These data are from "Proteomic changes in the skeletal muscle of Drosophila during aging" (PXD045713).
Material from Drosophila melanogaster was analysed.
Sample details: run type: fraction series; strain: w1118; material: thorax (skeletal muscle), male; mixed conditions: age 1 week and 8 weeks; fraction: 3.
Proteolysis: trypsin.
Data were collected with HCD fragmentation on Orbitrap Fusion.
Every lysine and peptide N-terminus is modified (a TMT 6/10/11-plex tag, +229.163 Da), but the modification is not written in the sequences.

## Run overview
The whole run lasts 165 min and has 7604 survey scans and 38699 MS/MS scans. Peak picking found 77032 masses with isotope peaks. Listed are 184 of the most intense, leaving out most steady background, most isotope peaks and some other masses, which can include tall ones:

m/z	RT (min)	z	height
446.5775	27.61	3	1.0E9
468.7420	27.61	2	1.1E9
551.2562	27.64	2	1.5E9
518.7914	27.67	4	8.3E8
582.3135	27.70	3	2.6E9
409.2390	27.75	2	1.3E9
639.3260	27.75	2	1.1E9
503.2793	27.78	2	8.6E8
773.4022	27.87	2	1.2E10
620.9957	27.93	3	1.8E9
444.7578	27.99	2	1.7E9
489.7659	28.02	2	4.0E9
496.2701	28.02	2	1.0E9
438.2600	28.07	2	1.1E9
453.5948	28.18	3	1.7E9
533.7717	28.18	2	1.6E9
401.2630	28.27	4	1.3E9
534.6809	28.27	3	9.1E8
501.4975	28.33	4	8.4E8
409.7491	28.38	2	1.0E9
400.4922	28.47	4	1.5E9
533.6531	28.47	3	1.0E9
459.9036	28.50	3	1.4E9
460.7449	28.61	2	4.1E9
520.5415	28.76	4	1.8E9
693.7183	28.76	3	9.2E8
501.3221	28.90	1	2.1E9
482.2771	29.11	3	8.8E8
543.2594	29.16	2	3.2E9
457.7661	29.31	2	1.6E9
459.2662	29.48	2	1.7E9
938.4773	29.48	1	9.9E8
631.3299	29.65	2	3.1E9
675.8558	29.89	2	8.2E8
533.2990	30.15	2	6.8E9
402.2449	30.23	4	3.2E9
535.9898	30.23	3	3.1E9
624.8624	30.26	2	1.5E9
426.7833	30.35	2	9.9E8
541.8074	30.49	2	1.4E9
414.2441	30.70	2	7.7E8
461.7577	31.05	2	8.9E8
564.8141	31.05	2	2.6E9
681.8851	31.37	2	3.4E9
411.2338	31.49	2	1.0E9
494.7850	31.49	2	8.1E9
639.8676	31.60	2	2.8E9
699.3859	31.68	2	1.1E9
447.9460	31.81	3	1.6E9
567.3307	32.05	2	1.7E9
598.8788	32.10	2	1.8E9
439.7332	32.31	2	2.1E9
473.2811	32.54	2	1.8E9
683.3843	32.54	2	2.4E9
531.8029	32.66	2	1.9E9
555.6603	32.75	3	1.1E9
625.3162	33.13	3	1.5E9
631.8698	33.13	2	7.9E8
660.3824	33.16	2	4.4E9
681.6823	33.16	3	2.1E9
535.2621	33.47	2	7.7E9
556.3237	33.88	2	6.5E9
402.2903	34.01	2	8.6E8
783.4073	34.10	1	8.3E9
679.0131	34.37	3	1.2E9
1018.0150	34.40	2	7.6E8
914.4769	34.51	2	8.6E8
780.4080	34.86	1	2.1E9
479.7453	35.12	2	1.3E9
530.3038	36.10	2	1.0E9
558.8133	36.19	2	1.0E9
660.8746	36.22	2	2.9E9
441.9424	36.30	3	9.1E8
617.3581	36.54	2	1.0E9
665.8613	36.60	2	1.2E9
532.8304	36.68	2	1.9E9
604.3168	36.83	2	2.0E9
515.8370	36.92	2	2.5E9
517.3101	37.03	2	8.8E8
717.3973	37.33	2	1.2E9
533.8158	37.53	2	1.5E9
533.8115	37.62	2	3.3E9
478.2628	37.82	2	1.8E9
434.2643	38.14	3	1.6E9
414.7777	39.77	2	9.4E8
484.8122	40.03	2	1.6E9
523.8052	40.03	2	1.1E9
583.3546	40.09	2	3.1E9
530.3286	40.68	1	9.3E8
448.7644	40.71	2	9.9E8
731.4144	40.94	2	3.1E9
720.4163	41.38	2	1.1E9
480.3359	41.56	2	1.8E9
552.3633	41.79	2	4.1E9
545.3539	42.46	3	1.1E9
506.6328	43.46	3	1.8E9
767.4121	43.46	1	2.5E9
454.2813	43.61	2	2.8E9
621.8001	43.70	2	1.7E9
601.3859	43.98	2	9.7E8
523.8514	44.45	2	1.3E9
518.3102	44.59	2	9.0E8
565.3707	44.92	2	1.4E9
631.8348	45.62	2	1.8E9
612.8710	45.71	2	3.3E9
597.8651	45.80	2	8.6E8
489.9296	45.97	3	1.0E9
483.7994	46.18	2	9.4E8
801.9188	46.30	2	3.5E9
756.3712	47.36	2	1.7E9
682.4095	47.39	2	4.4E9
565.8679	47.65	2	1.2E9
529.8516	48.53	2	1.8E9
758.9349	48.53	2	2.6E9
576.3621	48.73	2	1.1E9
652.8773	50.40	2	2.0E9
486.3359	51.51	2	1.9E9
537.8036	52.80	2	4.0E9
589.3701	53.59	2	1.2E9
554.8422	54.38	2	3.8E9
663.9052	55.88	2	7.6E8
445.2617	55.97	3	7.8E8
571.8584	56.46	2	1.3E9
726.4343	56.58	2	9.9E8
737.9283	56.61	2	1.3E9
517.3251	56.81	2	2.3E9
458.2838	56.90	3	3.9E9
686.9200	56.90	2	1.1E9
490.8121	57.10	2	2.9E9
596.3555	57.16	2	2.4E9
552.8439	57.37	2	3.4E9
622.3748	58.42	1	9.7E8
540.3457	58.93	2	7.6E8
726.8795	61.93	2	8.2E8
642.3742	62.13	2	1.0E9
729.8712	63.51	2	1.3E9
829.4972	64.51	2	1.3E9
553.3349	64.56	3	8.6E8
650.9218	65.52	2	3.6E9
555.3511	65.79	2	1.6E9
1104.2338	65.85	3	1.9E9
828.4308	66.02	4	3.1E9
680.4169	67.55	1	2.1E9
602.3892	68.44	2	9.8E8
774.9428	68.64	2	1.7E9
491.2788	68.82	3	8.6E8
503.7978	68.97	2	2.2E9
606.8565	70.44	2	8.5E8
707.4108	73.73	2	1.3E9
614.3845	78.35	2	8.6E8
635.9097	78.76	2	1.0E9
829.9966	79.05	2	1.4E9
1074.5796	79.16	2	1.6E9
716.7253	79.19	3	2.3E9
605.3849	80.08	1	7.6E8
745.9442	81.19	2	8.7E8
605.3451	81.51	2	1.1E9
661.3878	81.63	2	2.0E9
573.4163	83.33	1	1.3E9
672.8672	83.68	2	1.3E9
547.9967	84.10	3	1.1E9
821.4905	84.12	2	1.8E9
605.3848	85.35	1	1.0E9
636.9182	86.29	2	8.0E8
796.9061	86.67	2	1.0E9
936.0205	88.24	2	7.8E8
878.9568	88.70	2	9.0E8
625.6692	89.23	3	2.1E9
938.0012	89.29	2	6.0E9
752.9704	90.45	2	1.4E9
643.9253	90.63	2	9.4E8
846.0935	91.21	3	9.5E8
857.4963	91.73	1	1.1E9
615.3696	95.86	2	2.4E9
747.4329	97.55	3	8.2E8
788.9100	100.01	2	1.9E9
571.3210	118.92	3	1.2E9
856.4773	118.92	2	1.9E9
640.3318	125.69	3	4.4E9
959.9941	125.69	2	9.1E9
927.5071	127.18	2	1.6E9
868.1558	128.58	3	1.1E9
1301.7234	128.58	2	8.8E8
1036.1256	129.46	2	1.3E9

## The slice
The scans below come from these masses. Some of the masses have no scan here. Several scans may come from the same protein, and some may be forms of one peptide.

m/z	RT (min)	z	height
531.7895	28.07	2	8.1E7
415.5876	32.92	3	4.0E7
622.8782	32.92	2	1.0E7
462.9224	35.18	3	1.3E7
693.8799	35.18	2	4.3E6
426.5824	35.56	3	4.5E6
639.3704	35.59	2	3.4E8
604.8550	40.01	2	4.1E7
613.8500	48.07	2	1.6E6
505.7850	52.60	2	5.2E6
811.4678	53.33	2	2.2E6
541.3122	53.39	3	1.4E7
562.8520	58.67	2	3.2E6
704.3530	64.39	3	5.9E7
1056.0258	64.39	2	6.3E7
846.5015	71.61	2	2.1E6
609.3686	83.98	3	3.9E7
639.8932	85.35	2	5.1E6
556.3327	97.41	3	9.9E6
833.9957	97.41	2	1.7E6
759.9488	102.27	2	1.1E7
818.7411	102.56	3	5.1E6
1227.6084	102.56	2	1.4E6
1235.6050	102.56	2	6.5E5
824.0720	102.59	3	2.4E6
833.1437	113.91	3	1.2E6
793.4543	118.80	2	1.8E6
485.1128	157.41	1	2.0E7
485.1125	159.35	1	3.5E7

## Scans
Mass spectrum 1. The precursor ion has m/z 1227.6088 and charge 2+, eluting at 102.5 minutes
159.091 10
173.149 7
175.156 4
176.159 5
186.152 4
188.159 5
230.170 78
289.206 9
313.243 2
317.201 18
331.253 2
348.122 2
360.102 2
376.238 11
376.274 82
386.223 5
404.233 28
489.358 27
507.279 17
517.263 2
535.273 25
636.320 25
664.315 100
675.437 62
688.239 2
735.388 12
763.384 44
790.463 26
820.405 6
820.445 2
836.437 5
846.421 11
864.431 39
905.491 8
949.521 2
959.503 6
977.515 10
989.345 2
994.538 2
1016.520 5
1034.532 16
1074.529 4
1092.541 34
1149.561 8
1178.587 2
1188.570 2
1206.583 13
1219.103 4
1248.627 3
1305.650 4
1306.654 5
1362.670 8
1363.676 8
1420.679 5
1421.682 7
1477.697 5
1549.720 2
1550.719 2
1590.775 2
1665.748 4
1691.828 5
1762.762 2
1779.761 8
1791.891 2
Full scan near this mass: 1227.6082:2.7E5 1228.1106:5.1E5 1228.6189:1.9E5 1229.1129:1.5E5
Assignments: y1 (376.27), y2 (489.36), y3 (675.44), y4 (790.46), y5 (905.49), y6 (1034.53), y7 (1149.56), y8 (1248.63), y9 (1362.67), y10 (1477.70), y11 (1590.78), y12 (1691.83), y12++ (846.42), b1 (317.20), b2 (404.23), b3 (535.27), b4 (664.32), b5 (763.38), b6 (864.43), b7 (977.52), b8 (1092.54), b9 (1206.58), b10 (1305.65), b11 (1420.68), b12 (1549.72), b14 (1779.76), y6-H2O (1016.52), b2-H2O (386.22), b3-H2O (517.26), b7-H2O (959.50), b8-H2O (1074.53), b9-H2O (1188.57), b14-NH3 (1762.76), a1 (289.21), a2 (376.24), a3 (507.28), a4 (636.32), a5 (735.39), a6 (836.44), a7 (949.52), a9 (1178.59), p-NH3++ (1219.10), int. SME (348.12), int. DED (360.10), imm W (159.09), whole tag (230.17), b10 isotope (1306.65), y9 isotope (1363.68), b11 isotope (1421.68), b12 isotope (1550.72)
Plausible peptides:
#1 SSMEVTLDNVDEDDWIK (firm)

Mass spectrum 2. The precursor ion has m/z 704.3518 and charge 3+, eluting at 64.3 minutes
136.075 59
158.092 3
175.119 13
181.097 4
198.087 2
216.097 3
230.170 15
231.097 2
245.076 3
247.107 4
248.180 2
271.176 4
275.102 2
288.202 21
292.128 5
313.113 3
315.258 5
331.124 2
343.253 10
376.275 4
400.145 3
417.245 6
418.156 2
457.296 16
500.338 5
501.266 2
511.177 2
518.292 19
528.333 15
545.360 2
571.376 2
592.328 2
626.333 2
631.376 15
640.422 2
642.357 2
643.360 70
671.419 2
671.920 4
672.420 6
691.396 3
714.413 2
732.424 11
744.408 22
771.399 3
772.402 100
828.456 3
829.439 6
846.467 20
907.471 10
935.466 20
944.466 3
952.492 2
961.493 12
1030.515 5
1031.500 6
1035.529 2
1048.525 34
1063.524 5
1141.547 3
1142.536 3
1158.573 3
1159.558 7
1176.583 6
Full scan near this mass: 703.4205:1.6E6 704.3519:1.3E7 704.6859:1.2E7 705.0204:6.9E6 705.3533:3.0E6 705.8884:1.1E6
Assignments: y1 (175.12), y2 (288.20), y3 (417.25), y4 (518.29), y5 (631.38), y6 (732.42), y7 (846.47), y8 (961.49), y9 (1048.53), y10 (1176.58), b1 (343.25), b2 (457.30), b3 (528.33), b4 (643.36), b5 (772.40), b6 (935.47), b7 (1063.52), y1-NH3 (158.09), y2-NH3 (271.18), y4-NH3 (501.27), y6-H2O (714.41), y7-H2O (828.46), y7-NH3 (829.44), y8-NH3 (944.47), y9-H2O (1030.52), y9-NH3 (1031.50), y10-H2O (1158.57), y10-NH3 (1159.56), b4-NH3 (626.33), a1 (315.26), a3 (500.34), a5 (744.41), a6 (907.47), a7 (1035.53), int. QS-H2O (198.09), int. QS (216.10), int. TE (231.10), int. DE (245.08), int. YQ (292.13), int. QSD-H2O (313.11), int. QSD (331.12), int. SDNT (418.16), imm Y (136.08), whole tag (230.17)
Plausible peptides:
#1 INADEYQSDNTLTELR (firm)

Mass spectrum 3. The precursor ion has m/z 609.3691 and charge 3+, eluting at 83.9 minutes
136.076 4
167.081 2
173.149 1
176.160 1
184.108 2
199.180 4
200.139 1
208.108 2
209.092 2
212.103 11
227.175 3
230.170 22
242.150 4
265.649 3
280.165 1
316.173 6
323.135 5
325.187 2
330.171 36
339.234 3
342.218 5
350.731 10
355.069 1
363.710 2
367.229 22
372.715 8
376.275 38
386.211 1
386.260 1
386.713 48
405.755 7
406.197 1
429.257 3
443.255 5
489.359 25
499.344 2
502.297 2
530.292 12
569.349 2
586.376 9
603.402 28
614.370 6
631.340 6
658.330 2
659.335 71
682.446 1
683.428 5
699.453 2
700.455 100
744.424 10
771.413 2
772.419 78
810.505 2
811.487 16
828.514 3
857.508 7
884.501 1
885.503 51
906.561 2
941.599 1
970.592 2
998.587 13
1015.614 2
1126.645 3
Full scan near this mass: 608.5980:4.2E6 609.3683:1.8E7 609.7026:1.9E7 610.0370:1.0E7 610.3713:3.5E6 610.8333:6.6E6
Assignments: y1 (376.28), y2 (489.36), y3 (603.40), y4 (700.46), y4++ (350.73), y5 (828.51), y6 (941.60), b1 (367.23), b2 (530.29), b2++ (265.65), b3 (659.34), b3++ (330.17), b4 (772.42), b4++ (386.71), b5 (885.50), b5++ (443.26), b6 (998.59), b7 (1126.65), y3-NH3 (586.38), y4-H2O (682.45), y4-NH3 (683.43), y4-NH3++ (342.22), y5-NH3 (811.49), a1 (339.23), a2 (502.30), a3 (631.34), a4 (744.42), a5 (857.51), a6 (970.59), int. PN-CO (184.11), int. LL-CO (199.18), int. PN (212.10), int. LL (227.18), int. LQ (242.15), int. PNL (325.19), int. YEL (406.20), imm Y (136.08), whole tag (230.17)
Plausible peptides:
#1 HYELLLQPNLK (firm)

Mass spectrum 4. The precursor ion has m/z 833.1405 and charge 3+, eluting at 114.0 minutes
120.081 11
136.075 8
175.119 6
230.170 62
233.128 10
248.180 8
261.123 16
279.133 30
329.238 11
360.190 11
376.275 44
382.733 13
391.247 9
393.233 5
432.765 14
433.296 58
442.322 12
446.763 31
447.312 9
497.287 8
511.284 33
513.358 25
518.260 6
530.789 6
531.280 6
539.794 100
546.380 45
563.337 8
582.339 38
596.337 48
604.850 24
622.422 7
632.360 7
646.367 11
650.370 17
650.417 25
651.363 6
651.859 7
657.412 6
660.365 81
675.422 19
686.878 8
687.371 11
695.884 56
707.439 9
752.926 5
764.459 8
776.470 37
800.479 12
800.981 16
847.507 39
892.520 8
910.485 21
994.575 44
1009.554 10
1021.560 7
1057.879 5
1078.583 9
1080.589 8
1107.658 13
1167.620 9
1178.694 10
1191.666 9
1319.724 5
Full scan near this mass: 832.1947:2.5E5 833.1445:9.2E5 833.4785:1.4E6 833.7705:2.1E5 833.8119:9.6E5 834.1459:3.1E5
Assignments: y1 (376.28), y2 (433.30), y3 (546.38), y4 (675.42), y5 (776.47), y6 (847.51), y7 (994.58), y8 (1107.66), y9 (1178.69), b1 (329.24), b2 (442.32), b3 (513.36), b4 (650.42), b5 (707.44), b6 (764.46), b6++ (382.73), b7 (892.52), b7++ (446.76), b8 (1021.56), b8++ (511.28), b9 (1078.58), b9++ (539.79), b10 (1191.67), b10++ (596.34), b11 (1319.72), b11++ (660.37), b12++ (695.88), y4-H2O (657.41), b9-H2O++ (530.79), b9-NH3++ (531.28), b11-H2O++ (651.36), b12-H2O++ (686.88), b12-NH3++ (687.37), a4 (622.42), imm F (120.08), whole tag (230.17), b11-H2O++ isotope (651.86)
Plausible peptides:
#1 VIAHGGQEGLQALFATELGK (firm)

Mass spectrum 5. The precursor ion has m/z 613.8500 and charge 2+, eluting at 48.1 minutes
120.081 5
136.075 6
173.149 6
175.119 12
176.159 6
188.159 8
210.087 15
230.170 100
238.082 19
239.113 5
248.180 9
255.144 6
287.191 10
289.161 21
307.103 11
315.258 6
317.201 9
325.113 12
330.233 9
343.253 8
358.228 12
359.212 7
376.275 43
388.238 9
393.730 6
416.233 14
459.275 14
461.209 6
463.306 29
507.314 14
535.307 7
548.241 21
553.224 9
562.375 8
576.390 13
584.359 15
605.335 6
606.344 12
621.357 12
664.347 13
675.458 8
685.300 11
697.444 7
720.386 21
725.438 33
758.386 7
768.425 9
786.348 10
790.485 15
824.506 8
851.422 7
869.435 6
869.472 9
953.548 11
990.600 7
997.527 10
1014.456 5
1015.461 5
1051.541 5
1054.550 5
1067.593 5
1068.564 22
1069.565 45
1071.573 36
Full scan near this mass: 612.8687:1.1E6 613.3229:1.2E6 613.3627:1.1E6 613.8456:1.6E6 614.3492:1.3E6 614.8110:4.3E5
Assignments: y1 (376.28), y2 (507.31), y3 (621.36), y4 (768.43), y5 (869.47), b1 (287.19), b2 (358.23), b3 (459.28), b4 (606.34), b5 (720.39), b6 (851.42), a2 (330.23), p-NH3++ (605.34), imm F (120.08), whole tag (230.17)
Plausible peptides:
#1 GATFNMK (firm)

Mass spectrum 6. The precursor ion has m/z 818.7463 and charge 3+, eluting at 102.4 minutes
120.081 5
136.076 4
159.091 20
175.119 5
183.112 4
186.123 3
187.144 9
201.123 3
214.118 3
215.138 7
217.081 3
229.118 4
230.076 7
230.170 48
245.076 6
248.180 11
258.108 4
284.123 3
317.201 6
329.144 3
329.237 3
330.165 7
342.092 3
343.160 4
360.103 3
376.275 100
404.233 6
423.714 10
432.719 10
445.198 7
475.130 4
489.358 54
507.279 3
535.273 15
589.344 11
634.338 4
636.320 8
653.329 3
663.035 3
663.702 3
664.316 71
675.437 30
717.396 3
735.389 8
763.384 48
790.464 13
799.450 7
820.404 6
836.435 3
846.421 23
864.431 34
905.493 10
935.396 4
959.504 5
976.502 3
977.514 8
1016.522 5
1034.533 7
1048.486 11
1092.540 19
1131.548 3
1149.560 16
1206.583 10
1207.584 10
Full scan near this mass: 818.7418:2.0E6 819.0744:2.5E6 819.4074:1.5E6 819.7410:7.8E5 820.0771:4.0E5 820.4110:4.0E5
The same neutral mass as scan 1, in a different charge state and at about the same time. Recurring here: that scan's y1, y2, y3, y4, y5, y6, y7 and y12++.
Assignments: y1 (376.28), y2 (489.36), y3 (675.44), y4 (790.46), y5 (905.49), y6 (1034.53), y7 (1149.56), y12++ (846.42), b1 (317.20), b2 (404.23), b3 (535.27), b4 (664.32), b5 (763.38), b6 (864.43), b7 (977.51), b8 (1092.54), b9 (1206.58), y6-H2O (1016.52), y7-H2O (1131.55), b7-H2O (959.50), a3 (507.28), a4 (636.32), a5 (735.39), a6 (836.44), int. VT-H2O (183.11), int. NV-CO (186.12), int. TL-CO (187.14), int. VT (201.12), int. NV (214.12), int. TL (215.14), int. DE-CO (217.08), int. EV (229.12), int. DN (230.08), int. DE (245.08), int. DNV (329.14), int. EVT (330.17), int. DED-H2O (342.09), int. LDN (343.16), int. DED (360.10), int. DEDD (475.13), imm W (159.09), whole tag (230.17), b9 isotope (1207.58)
Plausible peptides:
#1 SSMEVTLDNVDEDDWIK (good)

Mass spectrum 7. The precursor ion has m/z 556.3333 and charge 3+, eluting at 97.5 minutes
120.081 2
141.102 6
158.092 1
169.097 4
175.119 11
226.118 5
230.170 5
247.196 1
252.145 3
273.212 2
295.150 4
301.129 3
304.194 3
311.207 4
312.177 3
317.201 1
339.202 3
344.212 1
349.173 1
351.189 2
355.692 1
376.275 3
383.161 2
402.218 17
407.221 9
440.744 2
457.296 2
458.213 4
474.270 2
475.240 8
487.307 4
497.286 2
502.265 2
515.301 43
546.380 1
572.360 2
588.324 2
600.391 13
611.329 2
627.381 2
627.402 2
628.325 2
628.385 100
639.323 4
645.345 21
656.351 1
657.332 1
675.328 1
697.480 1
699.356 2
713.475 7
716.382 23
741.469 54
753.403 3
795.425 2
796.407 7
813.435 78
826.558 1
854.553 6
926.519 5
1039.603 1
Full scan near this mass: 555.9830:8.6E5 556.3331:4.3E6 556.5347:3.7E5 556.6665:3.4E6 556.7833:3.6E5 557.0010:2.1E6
Assignments: y1 (175.12), y2 (312.18), y3 (475.24), y4 (588.32), y5 (645.35), y6 (716.38), y7 (813.44), y7++ (407.22), y8 (926.52), y9 (1039.60), b2 (402.22), b3 (515.30), b4 (628.39), b5 (741.47), b6 (854.55), y1-NH3 (158.09), y2-NH3 (295.15), y3-NH3 (458.21), y6-NH3 (699.36), y7-NH3 (796.41), b3-H2O (497.29), a3 (487.31), a4 (600.39), a5 (713.48), a6 (826.56), int. PA-CO (141.10), int. PA (169.10), int. PAG (226.12), int. YH (301.13), int. IPAG (339.20), int. PAGIY (502.27), int. PAGIYH (639.32), whole tag (230.17)
Plausible peptides:
#1 GDLIIIPAGIYHR (firm)

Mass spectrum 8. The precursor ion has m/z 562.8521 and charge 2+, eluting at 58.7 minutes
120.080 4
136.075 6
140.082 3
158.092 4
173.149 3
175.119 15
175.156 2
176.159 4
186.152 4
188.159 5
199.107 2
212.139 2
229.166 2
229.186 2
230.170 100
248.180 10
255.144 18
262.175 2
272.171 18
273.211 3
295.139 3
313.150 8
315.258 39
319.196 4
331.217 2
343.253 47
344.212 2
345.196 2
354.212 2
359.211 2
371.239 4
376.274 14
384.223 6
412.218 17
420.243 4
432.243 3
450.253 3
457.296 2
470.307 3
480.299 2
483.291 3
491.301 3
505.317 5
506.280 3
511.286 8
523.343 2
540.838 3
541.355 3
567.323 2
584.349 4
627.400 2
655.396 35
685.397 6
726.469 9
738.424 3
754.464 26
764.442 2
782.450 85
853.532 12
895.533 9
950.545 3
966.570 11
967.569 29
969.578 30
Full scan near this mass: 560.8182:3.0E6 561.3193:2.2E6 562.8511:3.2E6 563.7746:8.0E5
Assignments: y1 (175.12), y2 (272.17), y3 (371.24), y4 (470.31), y5 (584.35), y6 (685.40), y7 (782.45), b1 (343.25), b3 (541.36), b4 (655.40), b5 (754.46), b6 (853.53), y1-NH3 (158.09), y2-NH3 (255.14), y3-NH3 (354.21), y5-NH3 (567.32), y7-H2O (764.44), b3-H2O (523.34), a1 (315.26), a4 (627.40), a5 (726.47), int. PT (199.11), int. PTN-H2O (295.14), int. PTN (313.15), int. PTNV (412.22), int. PTNVV (511.29), whole tag (230.17)
Plausible peptides:
#1 LPTNVVPR (firm)

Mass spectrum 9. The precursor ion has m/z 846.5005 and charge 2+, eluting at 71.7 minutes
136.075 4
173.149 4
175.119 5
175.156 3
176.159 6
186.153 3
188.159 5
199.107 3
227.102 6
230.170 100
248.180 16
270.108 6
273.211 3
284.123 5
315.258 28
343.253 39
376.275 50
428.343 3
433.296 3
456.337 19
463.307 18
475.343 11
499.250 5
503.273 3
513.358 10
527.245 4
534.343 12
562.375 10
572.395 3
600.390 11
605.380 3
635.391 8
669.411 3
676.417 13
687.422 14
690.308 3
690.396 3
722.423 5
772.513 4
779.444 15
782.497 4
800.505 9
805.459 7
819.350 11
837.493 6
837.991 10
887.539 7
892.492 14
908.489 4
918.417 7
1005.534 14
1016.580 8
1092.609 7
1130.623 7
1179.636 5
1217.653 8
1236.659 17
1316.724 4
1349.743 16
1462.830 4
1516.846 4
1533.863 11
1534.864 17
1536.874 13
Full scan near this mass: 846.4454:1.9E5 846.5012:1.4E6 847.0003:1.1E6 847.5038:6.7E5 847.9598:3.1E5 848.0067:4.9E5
Assignments: y1 (376.28), y2 (475.34), y3 (562.38), y4 (676.42), y5 (805.46), y6 (892.49), y8 (1092.61), y9 (1179.64), y10 (1236.66), y11 (1349.74), b1 (343.25), b2 (456.34), b3 (513.36), b4 (600.39), b5 (687.42), b6 (800.51), b7 (887.54), b8 (1016.58), b9 (1130.62), b10 (1217.65), b11 (1316.72), b5-H2O (669.41), b6-H2O (782.50), a1 (315.26), a2 (428.34), a4 (572.40), a6 (772.51), p-H2O++ (837.49), p-NH3++ (837.99), whole tag (230.17)
Plausible peptides:
#1 ILGSSLSENSVK (firm)

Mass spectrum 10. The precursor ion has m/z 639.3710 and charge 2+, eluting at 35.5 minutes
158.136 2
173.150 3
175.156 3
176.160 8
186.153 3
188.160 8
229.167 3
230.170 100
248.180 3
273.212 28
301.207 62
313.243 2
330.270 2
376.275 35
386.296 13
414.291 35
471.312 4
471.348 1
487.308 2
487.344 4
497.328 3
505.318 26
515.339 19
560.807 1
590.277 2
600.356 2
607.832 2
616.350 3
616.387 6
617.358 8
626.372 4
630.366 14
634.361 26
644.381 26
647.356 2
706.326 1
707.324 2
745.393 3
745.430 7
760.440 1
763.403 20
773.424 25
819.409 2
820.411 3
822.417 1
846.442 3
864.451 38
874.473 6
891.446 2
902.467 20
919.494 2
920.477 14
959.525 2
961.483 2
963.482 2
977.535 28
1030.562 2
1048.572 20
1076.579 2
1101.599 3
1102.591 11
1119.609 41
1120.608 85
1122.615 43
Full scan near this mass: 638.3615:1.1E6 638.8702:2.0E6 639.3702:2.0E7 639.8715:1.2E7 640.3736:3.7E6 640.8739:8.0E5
Assignments: y1 (376.28), y2 (505.32), y3 (634.36), y4 (763.40), y5 (864.45), y6 (977.54), b1 (301.21), b2 (414.29), b3 (515.34), b4 (644.38), b5 (773.42), b6 (902.47), y2-H2O (487.31), y3-H2O (616.35), y4-H2O (745.39), y5-H2O (846.44), y6-H2O (959.53), b3-H2O (497.33), b4-H2O (626.37), a1 (273.21), a2 (386.30), a3 (487.34), a4 (616.39), a5 (745.43), a6 (874.47), p-H2O++ (630.37), whole tag (230.17)
Plausible peptides:
#1 ALTEEEK (firm)

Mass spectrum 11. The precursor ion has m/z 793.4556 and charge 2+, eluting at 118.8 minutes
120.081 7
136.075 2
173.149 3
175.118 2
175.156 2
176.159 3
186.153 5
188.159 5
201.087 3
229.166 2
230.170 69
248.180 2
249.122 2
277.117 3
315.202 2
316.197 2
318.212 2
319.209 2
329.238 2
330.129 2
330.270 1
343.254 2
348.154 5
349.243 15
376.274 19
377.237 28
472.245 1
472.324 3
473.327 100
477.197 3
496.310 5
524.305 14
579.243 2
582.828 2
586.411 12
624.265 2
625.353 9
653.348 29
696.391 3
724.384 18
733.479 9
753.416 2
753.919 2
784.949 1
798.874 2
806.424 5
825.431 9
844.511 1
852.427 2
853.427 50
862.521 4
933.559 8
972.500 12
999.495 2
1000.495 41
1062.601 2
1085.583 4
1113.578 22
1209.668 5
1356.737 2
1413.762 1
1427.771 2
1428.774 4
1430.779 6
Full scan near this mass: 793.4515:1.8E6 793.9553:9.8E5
Assignments: y1 (376.27), y2 (473.33), y3 (586.41), y4 (733.48), y5 (862.52), y6 (933.56), y7 (1062.60), y8 (1209.67), b1 (377.24), b2 (524.31), b3 (653.35), b4 (724.38), b5 (853.43), b6 (1000.50), b7 (1113.58), y5-H2O (844.51), a1 (349.24), a2 (496.31), a3 (625.35), a4 (696.39), a5 (825.43), a6 (972.50), a7 (1085.58), int. EA (201.09), int. FE-CO (249.12), int. FE (277.12), int. EAE (330.13), int. FEA (348.15), int. FEAE (477.20), imm F (120.08), whole tag (230.17)
Plausible peptides:
#1 FFEAEFLPK (firm)

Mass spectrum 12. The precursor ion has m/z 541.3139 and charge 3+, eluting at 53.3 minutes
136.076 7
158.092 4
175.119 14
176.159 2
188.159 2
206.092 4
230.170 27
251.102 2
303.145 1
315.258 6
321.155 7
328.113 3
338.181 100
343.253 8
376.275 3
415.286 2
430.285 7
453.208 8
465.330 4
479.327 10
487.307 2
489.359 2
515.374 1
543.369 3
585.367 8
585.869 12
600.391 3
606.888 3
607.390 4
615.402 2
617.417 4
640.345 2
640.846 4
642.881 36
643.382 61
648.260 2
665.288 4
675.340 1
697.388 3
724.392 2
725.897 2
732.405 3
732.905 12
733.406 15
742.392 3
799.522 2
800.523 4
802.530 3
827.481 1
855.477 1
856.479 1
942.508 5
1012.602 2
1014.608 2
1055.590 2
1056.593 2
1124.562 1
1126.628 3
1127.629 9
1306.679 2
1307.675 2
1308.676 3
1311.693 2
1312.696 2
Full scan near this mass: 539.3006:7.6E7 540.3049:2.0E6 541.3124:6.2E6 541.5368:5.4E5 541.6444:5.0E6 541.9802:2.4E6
Assignments: y1 (175.12), y2 (338.18), y3 (453.21), y5 (665.29), y9++ (640.35), b1 (343.25), b2 (430.29), b3 (543.37), b4 (600.39), b5++ (479.33), b7++ (585.37), b8++ (642.88), y1-NH3 (158.09), y2-NH3 (321.16), y5-NH3 (648.26), a1 (315.26), a3 (515.37), int. PDD (328.11), int. GK (415.29), int. SLGK (615.40), imm Y (136.08), whole tag (230.17)
Plausible peptides:
#1 LSLGKPDDYR (firm)

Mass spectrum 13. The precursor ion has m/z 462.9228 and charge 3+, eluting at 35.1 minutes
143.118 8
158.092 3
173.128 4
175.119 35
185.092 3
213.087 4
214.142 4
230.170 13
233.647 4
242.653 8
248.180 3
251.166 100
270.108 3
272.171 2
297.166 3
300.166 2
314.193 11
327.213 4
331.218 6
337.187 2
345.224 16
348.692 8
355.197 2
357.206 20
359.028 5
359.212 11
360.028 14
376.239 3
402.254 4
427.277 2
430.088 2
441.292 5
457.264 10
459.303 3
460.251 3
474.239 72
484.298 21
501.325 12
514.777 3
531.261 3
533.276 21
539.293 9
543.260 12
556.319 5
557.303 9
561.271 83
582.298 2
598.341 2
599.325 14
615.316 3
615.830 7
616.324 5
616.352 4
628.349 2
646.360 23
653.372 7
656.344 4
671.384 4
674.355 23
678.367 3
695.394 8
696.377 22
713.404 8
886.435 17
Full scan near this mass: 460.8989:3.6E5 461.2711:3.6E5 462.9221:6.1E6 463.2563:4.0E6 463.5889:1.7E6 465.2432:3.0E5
Assignments: y1 (175.12), y2 (331.22), y4 (501.33), y4++ (251.17), y5 (616.35), y6 (713.40), y6++ (357.21), y8++ (457.26), y9++ (514.78), b1 (359.21), b2 (474.24), b3 (561.27), b4 (674.36), b6 (886.44), y1-NH3 (158.09), y2-NH3 (314.19), y3-NH3 (427.28), y3-NH3++ (214.14), y4-NH3 (484.30), y4-NH3++ (242.65), y5-H2O (598.34), y5-NH3 (599.33), y5-NH3++ (300.17), y6-H2O (695.39), y6-NH3 (696.38), y6-NH3++ (348.69), b3-H2O (543.26), b4-H2O (656.34), a3 (533.28), a4 (646.36), int. PD-CO (185.09), int. PD (213.09), int. PDG (270.11), int. GLR (327.21), int. PDGLR (539.29), whole tag (230.17)
Plausible peptides:
#1 EDSLPDGLRR (firm)

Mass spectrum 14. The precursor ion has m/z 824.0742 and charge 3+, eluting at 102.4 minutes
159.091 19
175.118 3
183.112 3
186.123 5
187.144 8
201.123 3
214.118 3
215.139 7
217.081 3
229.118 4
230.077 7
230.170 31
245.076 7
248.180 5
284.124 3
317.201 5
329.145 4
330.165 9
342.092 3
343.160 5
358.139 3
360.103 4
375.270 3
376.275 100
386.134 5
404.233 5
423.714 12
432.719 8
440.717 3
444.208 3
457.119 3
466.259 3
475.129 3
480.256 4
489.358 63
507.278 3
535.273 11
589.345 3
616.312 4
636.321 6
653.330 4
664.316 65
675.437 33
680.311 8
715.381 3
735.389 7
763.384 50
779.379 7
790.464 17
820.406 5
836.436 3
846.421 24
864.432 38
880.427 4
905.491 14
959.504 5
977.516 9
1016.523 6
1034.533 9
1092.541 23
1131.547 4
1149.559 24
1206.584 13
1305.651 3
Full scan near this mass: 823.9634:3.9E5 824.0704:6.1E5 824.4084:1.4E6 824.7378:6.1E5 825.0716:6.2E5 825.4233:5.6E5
Relative to scan 6, this peptide measures about 15.98 Da heavier. Recurring here: scan 6's y1, y2, y3, y4, y5, y6, y7 and y12++. Moved by the same mass: scan 6's b4 to 680.31, b5 to 779.38, b6 to 880.43.
Assignments: y1 (376.28), y2 (489.36), y3 (675.44), y4 (790.46), y5 (905.49), y6 (1034.53), y7 (1149.56), y12++ (846.42), b1 (317.20), b2 (404.23), b4 (680.31), b5 (779.38), b6 (880.43), y6-H2O (1016.52), y7-H2O (1131.55), b4-CH4SO (616.31), b5-CH4SO (715.38), int. VT-H2O (183.11), int. NV-CO (186.12), int. TL-CO (187.14), int. VT (201.12), int. NV (214.12), int. TL (215.14), int. DE-CO (217.08), int. EV (229.12), int. DN (230.08), int. DE (245.08), int. DNV (329.15), int. EVT (330.17), int. DED-H2O (342.09), int. LDN (343.16), int. DED (360.10), int. TLDN (444.21), int. DEDD (475.13), imm W (159.09), whole tag (230.17)
Plausible peptides:
#1 SSM(ox)EVTLDNVDEDDWIK (good)
#2 SSMEVTLDNVDEDDW(ox)IK (speculative)

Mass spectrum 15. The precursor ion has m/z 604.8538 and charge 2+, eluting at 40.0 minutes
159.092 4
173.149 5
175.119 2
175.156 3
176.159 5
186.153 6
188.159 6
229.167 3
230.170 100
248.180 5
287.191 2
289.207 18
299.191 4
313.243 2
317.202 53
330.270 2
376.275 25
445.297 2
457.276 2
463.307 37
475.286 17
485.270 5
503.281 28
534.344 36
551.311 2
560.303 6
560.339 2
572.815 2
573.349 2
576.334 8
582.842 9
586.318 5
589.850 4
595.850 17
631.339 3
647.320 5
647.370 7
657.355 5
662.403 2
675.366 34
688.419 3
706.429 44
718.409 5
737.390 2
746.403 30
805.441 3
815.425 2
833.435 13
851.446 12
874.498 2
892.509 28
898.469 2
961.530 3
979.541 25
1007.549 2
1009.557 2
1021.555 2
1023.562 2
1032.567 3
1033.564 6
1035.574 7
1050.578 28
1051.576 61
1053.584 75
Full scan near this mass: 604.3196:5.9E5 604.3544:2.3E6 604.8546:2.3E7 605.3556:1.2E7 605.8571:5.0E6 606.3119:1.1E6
Assignments: y1 (376.28), y2 (463.31), y3 (534.34), y5 (706.43), y6 (892.51), b1 (317.20), b2 (503.28), b4 (675.37), b5 (746.40), b6 (833.44), y2-H2O (445.30), y5-H2O (688.42), y6-H2O (874.50), b2-H2O (485.27), b3-H2O (586.32), b4-H2O (657.36), b6-H2O (815.43), a1 (289.21), a2 (475.29), a3 (576.33), a4 (647.37), a5 (718.41), a6 (805.44), p-H2O++ (595.85), imm W (159.09), whole tag (230.17)
Plausible peptides:
#1 SWTAASK (good)

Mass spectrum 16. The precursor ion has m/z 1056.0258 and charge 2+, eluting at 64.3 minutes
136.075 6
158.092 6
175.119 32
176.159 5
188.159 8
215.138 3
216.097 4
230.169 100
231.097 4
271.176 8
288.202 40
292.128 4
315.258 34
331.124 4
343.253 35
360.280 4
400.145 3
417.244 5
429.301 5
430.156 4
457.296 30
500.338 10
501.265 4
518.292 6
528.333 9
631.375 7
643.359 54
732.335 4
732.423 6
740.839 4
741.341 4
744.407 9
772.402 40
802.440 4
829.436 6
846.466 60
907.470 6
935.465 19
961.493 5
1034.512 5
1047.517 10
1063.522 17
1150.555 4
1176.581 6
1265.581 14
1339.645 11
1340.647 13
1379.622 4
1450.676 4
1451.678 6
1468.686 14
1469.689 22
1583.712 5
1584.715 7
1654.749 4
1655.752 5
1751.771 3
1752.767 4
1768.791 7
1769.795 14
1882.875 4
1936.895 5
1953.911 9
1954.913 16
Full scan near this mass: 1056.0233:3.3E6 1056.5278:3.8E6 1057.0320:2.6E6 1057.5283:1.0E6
Same neutral mass as scan 2, at another charge and at about the same time. The peaks in common include scan 2's y2, y3, y4, y5, y6, y7, y8 and y10.
Assignments: y1 (175.12), y2 (288.20), y3 (417.24), y4 (518.29), y5 (631.38), y6 (732.42), y7 (846.47), y8 (961.49), y10 (1176.58), y11 (1339.65), y12 (1468.69), y13 (1583.71), y14 (1654.75), y15 (1768.79), b1 (343.25), b2 (457.30), b3 (528.33), b4 (643.36), b5 (772.40), b6 (935.47), b7 (1063.52), b8 (1150.56), b9 (1265.58), b10 (1379.62), y1-NH3 (158.09), y2-NH3 (271.18), y4-NH3 (501.27), y7-NH3 (829.44), y12-H2O (1450.68), y15-NH3 (1751.77), a1 (315.26), a2 (429.30), a3 (500.34), a5 (744.41), a6 (907.47), p-NH3++ (1047.52), int. TL (215.14), int. QS (216.10), int. TE (231.10), int. YQ (292.13), int. QSD (331.12), int. NADE (430.16), imm Y (136.08), whole tag (230.17), y11 isotope (1340.65), y12-H2O isotope (1451.68), y12 isotope (1469.69), y13 isotope (1584.72), y14 isotope (1655.75), y15-NH3 isotope (1752.77), y15 isotope (1769.80)
Plausible peptides:
#1 INADEYQSDNTLTELR (firm)

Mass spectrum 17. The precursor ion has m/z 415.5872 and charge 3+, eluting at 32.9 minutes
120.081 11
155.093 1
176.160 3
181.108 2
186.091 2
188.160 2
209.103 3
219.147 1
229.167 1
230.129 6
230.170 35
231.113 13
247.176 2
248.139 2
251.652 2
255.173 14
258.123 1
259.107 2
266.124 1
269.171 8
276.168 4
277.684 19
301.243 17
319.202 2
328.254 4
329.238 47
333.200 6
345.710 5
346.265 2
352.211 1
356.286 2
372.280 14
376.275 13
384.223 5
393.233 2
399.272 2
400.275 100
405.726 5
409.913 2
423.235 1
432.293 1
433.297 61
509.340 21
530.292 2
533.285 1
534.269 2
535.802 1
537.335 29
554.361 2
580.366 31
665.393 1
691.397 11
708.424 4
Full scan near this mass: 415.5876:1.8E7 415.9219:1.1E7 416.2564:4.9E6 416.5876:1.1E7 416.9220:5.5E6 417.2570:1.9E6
Assignments: y1 (376.28), y2 (433.30), y3 (580.37), y4 (708.42), b1 (329.24), b2 (400.28), b3 (537.34), b3++ (269.17), b4 (665.39), b4++ (333.20), y4-NH3 (691.40), a1 (301.24), a2 (372.28), a3 (509.34), p-NH3+++ (409.91), int. AH-CO (181.11), int. AH (209.10), int. HQ (266.12), imm F (120.08), whole tag (230.17)
Plausible peptides:
#1 VAHQFGK (firm)

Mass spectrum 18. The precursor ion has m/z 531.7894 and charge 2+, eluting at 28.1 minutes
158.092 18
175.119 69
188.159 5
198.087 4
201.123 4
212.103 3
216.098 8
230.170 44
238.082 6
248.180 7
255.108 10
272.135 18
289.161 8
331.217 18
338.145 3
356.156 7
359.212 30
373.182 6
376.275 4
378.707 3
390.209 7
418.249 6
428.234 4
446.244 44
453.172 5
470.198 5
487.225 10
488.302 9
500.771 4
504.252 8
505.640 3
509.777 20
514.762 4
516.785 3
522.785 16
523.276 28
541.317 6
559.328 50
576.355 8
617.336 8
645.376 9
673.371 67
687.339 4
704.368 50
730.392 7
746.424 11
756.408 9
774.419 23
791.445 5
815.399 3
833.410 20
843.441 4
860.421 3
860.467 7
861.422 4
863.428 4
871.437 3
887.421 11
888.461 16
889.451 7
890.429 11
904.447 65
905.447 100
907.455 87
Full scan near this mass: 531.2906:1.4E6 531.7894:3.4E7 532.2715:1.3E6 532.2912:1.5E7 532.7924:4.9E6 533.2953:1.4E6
Assignments: y1 (175.12), y2 (289.16), y3 (390.21), y4 (504.25), y5 (617.34), y6 (704.37), b1 (359.21), b2 (446.24), b3 (559.33), b4 (673.37), b5 (774.42), b6 (888.46), y1-NH3 (158.09), y2-NH3 (272.14), y3-NH3 (373.18), y4-NH3 (487.23), y6-NH3 (687.34), b2-H2O (428.23), b3-H2O (541.32), b5-H2O (756.41), b6-NH3 (871.44), a1 (331.22), a2 (418.25), a4 (645.38), a5 (746.42), a6 (860.47), p-H2O++ (522.79), p-NH3++ (523.28), int. NT-H2O (198.09), int. SL (201.12), int. NT (216.10), whole tag (230.17)
Plausible peptides:
#1 ESLNTNR (firm)

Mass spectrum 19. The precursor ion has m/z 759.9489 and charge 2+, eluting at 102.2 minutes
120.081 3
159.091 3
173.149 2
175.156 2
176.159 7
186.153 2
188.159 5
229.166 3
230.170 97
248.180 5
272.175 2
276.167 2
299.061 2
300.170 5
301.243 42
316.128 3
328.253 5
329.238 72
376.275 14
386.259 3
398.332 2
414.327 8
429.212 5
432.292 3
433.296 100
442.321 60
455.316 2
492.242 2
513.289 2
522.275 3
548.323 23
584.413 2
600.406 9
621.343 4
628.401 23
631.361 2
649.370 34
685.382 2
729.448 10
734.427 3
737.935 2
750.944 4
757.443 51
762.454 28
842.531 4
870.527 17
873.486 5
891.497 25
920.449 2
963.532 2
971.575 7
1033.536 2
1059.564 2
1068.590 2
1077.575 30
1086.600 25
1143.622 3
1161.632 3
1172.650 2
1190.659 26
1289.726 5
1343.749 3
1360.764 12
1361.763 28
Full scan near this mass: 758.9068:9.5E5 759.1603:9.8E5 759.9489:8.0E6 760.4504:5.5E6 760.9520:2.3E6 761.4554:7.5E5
Assignments: y1 (376.28), y2 (433.30), y3 (548.32), y4 (649.37), y5 (762.45), y6 (891.50), y7 (1077.58), y8 (1190.66), b1 (329.24), b2 (442.32), b3 (628.40), b4 (757.44), b5 (870.53), b6 (971.58), b7 (1086.60), b8 (1143.62), y4-H2O (631.36), y6-H2O (873.49), y7-H2O (1059.56), y8-H2O (1172.65), b7-H2O (1068.59), a1 (301.24), a2 (414.33), a3 (600.41), a4 (729.45), a5 (842.53), p-H2O++ (750.94), int. LW-CO (272.18), int. LW (300.17), int. WE (316.13), int. LWE (429.21), imm W (159.09), whole tag (230.17)
Plausible peptides:
#1 VLWEITDGK (firm)

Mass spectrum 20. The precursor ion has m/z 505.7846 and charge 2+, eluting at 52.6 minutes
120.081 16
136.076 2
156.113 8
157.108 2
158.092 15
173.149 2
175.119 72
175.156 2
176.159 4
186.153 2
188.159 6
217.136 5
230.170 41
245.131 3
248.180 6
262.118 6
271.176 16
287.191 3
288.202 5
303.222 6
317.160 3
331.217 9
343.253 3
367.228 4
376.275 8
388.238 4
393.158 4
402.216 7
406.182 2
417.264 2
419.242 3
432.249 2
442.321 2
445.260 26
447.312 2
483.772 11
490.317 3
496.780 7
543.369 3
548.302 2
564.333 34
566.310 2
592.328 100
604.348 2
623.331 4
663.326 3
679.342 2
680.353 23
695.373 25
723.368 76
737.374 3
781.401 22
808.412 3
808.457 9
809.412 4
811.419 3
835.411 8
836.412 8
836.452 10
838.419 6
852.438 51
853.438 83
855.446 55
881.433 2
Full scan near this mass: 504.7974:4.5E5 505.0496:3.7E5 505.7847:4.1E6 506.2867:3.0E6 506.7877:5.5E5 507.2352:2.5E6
Assignments: y1 (175.12), y2 (288.20), y3 (419.24), y4 (566.31), y5 (623.33), y6 (680.35), b1 (331.22), b2 (388.24), b3 (445.26), b4 (592.33), b5 (723.37), b6 (836.45), y1-H2O (157.11), y1-NH3 (158.09), y2-NH3 (271.18), y3-NH3 (402.22), y4-H2O (548.30), y6-NH3 (663.33), a1 (303.22), a3 (417.26), a4 (564.33), a5 (695.37), a6 (808.46), p-H2O++ (496.78), int. ML-CO (217.14), int. ML (245.13), int. GGF (262.12), int. GGFM (393.16), imm F (120.08), whole tag (230.17)
Plausible peptides:
#1 TGGFMLR (good)

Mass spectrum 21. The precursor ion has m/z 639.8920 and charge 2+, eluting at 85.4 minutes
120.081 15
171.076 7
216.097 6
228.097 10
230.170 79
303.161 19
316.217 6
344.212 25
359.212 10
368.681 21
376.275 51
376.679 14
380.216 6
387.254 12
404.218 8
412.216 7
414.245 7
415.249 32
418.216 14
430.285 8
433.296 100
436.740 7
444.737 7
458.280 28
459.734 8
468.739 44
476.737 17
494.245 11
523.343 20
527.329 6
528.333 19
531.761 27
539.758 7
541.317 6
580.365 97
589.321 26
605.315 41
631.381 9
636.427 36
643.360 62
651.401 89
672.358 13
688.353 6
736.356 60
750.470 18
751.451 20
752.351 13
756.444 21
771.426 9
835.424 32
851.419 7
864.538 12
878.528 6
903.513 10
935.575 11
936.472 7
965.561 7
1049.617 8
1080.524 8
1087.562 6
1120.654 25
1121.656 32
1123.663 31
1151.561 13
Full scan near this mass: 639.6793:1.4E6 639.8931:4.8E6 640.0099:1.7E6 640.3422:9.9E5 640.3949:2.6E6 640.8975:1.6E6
Assignments: y1 (376.28), y2 (523.34), y3 (636.43), y4 (751.45), y5 (864.54), y6 (935.58), b1 (344.21), b2 (415.25), b3 (528.33), b4 (643.36), b5 (756.44), b6 (903.51), a1 (316.22), a2 (387.25), p-NH3++ (631.38), imm F (120.08), whole tag (230.17)
Plausible peptides:
#1 NAIDLFK (firm)
Likely also present: EVM(ox)M(ox)VTSGAVAFGK (3+), giving y2 (433.30), b2 (458.28), y3 (580.37), b3 (605.32), y4 (651.40), y5 (750.47), b4 (752.35), b5 (851.42), y7 (878.53), y8 (965.56)

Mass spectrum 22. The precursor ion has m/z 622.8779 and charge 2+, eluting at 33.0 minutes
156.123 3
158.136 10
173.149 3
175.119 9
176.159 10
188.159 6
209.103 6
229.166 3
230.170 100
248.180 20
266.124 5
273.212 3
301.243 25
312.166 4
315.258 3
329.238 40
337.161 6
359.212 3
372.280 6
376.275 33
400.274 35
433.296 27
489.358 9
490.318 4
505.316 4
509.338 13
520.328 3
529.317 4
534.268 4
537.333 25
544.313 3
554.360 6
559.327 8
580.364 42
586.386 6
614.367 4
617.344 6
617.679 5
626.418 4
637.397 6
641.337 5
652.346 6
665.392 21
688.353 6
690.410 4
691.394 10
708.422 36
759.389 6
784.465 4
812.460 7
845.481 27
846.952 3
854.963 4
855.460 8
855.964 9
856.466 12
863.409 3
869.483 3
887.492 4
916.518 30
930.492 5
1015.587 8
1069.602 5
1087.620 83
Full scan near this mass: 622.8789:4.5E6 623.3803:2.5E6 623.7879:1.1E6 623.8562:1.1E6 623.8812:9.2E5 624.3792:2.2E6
Same neutral mass as scan 17, at another charge and at about the same time. The peaks in common include that scan's b1, b2, b3, b4, y1, y2, y3 and y4.
Assignments: y1 (376.28), y2 (433.30), y3 (580.36), y4 (708.42), y5 (845.48), y6 (916.52), b1 (329.24), b2 (400.27), b3 (537.33), b4 (665.39), b5 (812.46), b6 (869.48), y4-H2O (690.41), y4-NH3 (691.39), a1 (301.24), a2 (372.28), a3 (509.34), a4 (637.40), a5 (784.47), p-NH3++ (614.37), int. AH (209.10), int. HQ (266.12), int. AHQ (337.16), whole tag (230.17)
Plausible peptides:
#1 VAHQFGK (firm)

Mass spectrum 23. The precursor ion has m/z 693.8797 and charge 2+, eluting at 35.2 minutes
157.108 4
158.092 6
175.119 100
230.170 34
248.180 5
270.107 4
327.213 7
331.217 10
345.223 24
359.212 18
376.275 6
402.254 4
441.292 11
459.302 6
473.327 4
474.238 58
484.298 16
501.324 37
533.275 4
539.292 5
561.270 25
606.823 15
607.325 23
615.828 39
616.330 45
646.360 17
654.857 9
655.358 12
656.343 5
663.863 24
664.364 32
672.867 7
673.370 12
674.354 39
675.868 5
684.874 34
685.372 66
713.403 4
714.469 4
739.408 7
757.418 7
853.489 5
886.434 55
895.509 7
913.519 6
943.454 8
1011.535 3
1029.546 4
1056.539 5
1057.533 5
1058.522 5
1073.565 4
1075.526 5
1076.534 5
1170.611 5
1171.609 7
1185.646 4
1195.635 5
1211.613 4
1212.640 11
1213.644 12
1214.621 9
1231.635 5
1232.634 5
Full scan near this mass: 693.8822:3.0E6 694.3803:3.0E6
Same neutral mass as scan 13, in a different charge state and at about the same time. The peaks in common include scan 13's b2, b3, b4, b6, y1, y2, y4 and y6.
Assignments: y1 (175.12), y2 (331.22), y4 (501.32), y6 (713.40), y8 (913.52), b1 (359.21), b2 (474.24), b3 (561.27), b4 (674.35), b6 (886.43), b7 (943.45), b8 (1056.54), b9 (1212.64), b9++ (606.82), y1-H2O (157.11), y1-NH3 (158.09), y4-NH3 (484.30), y8-H2O (895.51), b4-H2O (656.34), a3 (533.28), a4 (646.36), p-H2O++ (684.87), p-NH3++ (685.37), int. PDG (270.11), int. GLR (327.21), int. PDGLR (539.29), whole tag (230.17), b9++ isotope (607.33), b8 isotope (1057.53), b9 isotope (1213.64)
Plausible peptides:
#1 EDSLPDGLRR (firm)

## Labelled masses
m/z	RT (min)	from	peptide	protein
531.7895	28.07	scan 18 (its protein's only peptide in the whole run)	ESLNTNR	SUMO-activating enzyme subunit 1 (A0ANV7) (rests on one peptide)
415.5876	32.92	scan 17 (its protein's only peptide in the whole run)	VAHQFGK	IP04962p (Q29QI8) (rests on one peptide)
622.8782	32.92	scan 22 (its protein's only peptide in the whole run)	VAHQFGK	IP04962p (Q29QI8) (rests on one peptide)
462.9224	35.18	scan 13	EDSLPDGLRR	Psa-RC
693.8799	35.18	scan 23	EDSLPDGLRR	Psa-RC
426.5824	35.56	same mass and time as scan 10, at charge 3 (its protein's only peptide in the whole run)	ALTEEEK	GM09977p (Q9VSC5) (rests on one peptide)
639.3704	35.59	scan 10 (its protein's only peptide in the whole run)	ALTEEEK	GM09977p (Q9VSC5) (rests on one peptide)
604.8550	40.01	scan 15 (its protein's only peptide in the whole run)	SWTAASK	Tom70 (rests on one peptide)
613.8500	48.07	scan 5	GATFNMK	ALiX
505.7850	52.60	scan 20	TGGFMLR	spartin
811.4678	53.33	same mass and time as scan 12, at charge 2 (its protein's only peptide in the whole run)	LSLGKPDDYR	jar (rests on one peptide)
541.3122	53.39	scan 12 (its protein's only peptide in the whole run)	LSLGKPDDYR	jar (rests on one peptide)
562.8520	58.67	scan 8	LPTNVVPR	Psa-RC
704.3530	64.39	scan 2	INADEYQSDNTLTELR	Adi1
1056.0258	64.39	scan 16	INADEYQSDNTLTELR	Adi1
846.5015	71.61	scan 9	ILGSSLSENSVK	spartin
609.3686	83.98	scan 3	HYELLLQPNLK	Psa-RC
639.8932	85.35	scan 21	NAIDLFK	ALiX
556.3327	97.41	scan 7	GDLIIIPAGIYHR	Adi1
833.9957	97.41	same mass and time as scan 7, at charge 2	GDLIIIPAGIYHR	Adi1
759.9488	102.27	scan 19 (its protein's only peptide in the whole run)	VLWEITDGK	Vps24 (rests on one peptide)
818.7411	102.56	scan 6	SSMEVTLDNVDEDDWIK	Psa-RC
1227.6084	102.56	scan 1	SSMEVTLDNVDEDDWIK	Psa-RC
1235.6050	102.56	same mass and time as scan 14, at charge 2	SSM(ox)EVTLDNVDEDDWIK (site uncertain)	Psa-RC
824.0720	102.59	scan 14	SSM(ox)EVTLDNVDEDDWIK (site uncertain)	Psa-RC
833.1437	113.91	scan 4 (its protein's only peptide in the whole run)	VIAHGGQEGLQALFATELGK	mop (rests on one peptide)
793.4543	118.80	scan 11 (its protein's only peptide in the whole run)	FFEAEFLPK	Ppil4 (rests on one peptide)
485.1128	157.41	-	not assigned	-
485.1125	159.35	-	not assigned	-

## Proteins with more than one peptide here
- Scans 1, 3, 6, 8, 13, 14 and 23: 4 peptides of Puromycin-sensitive aminopeptidase (Psa-RC, E8NH92). These scans cover residues 219-237, 386-395 and 727-743 of its 1075 residues.
- Scans 2, 7 and 16: 2 peptides of Acireductone dioxygenase (Adi1, Q6AWN0). These scans cover residues 42-57 and 123-135 of its 186 residues.
- Scans 5 and 21: 2 peptides of ALG-2 interacting protein X (ALiX, Q9VB05). These scans cover residues 281-287 and 577-583 of its 836 residues.
- Scans 9 and 20: 2 peptides of Protein spartin (spartin, Q9VN45). These scans cover residues 343-349 and 461-472 of its 553 residues.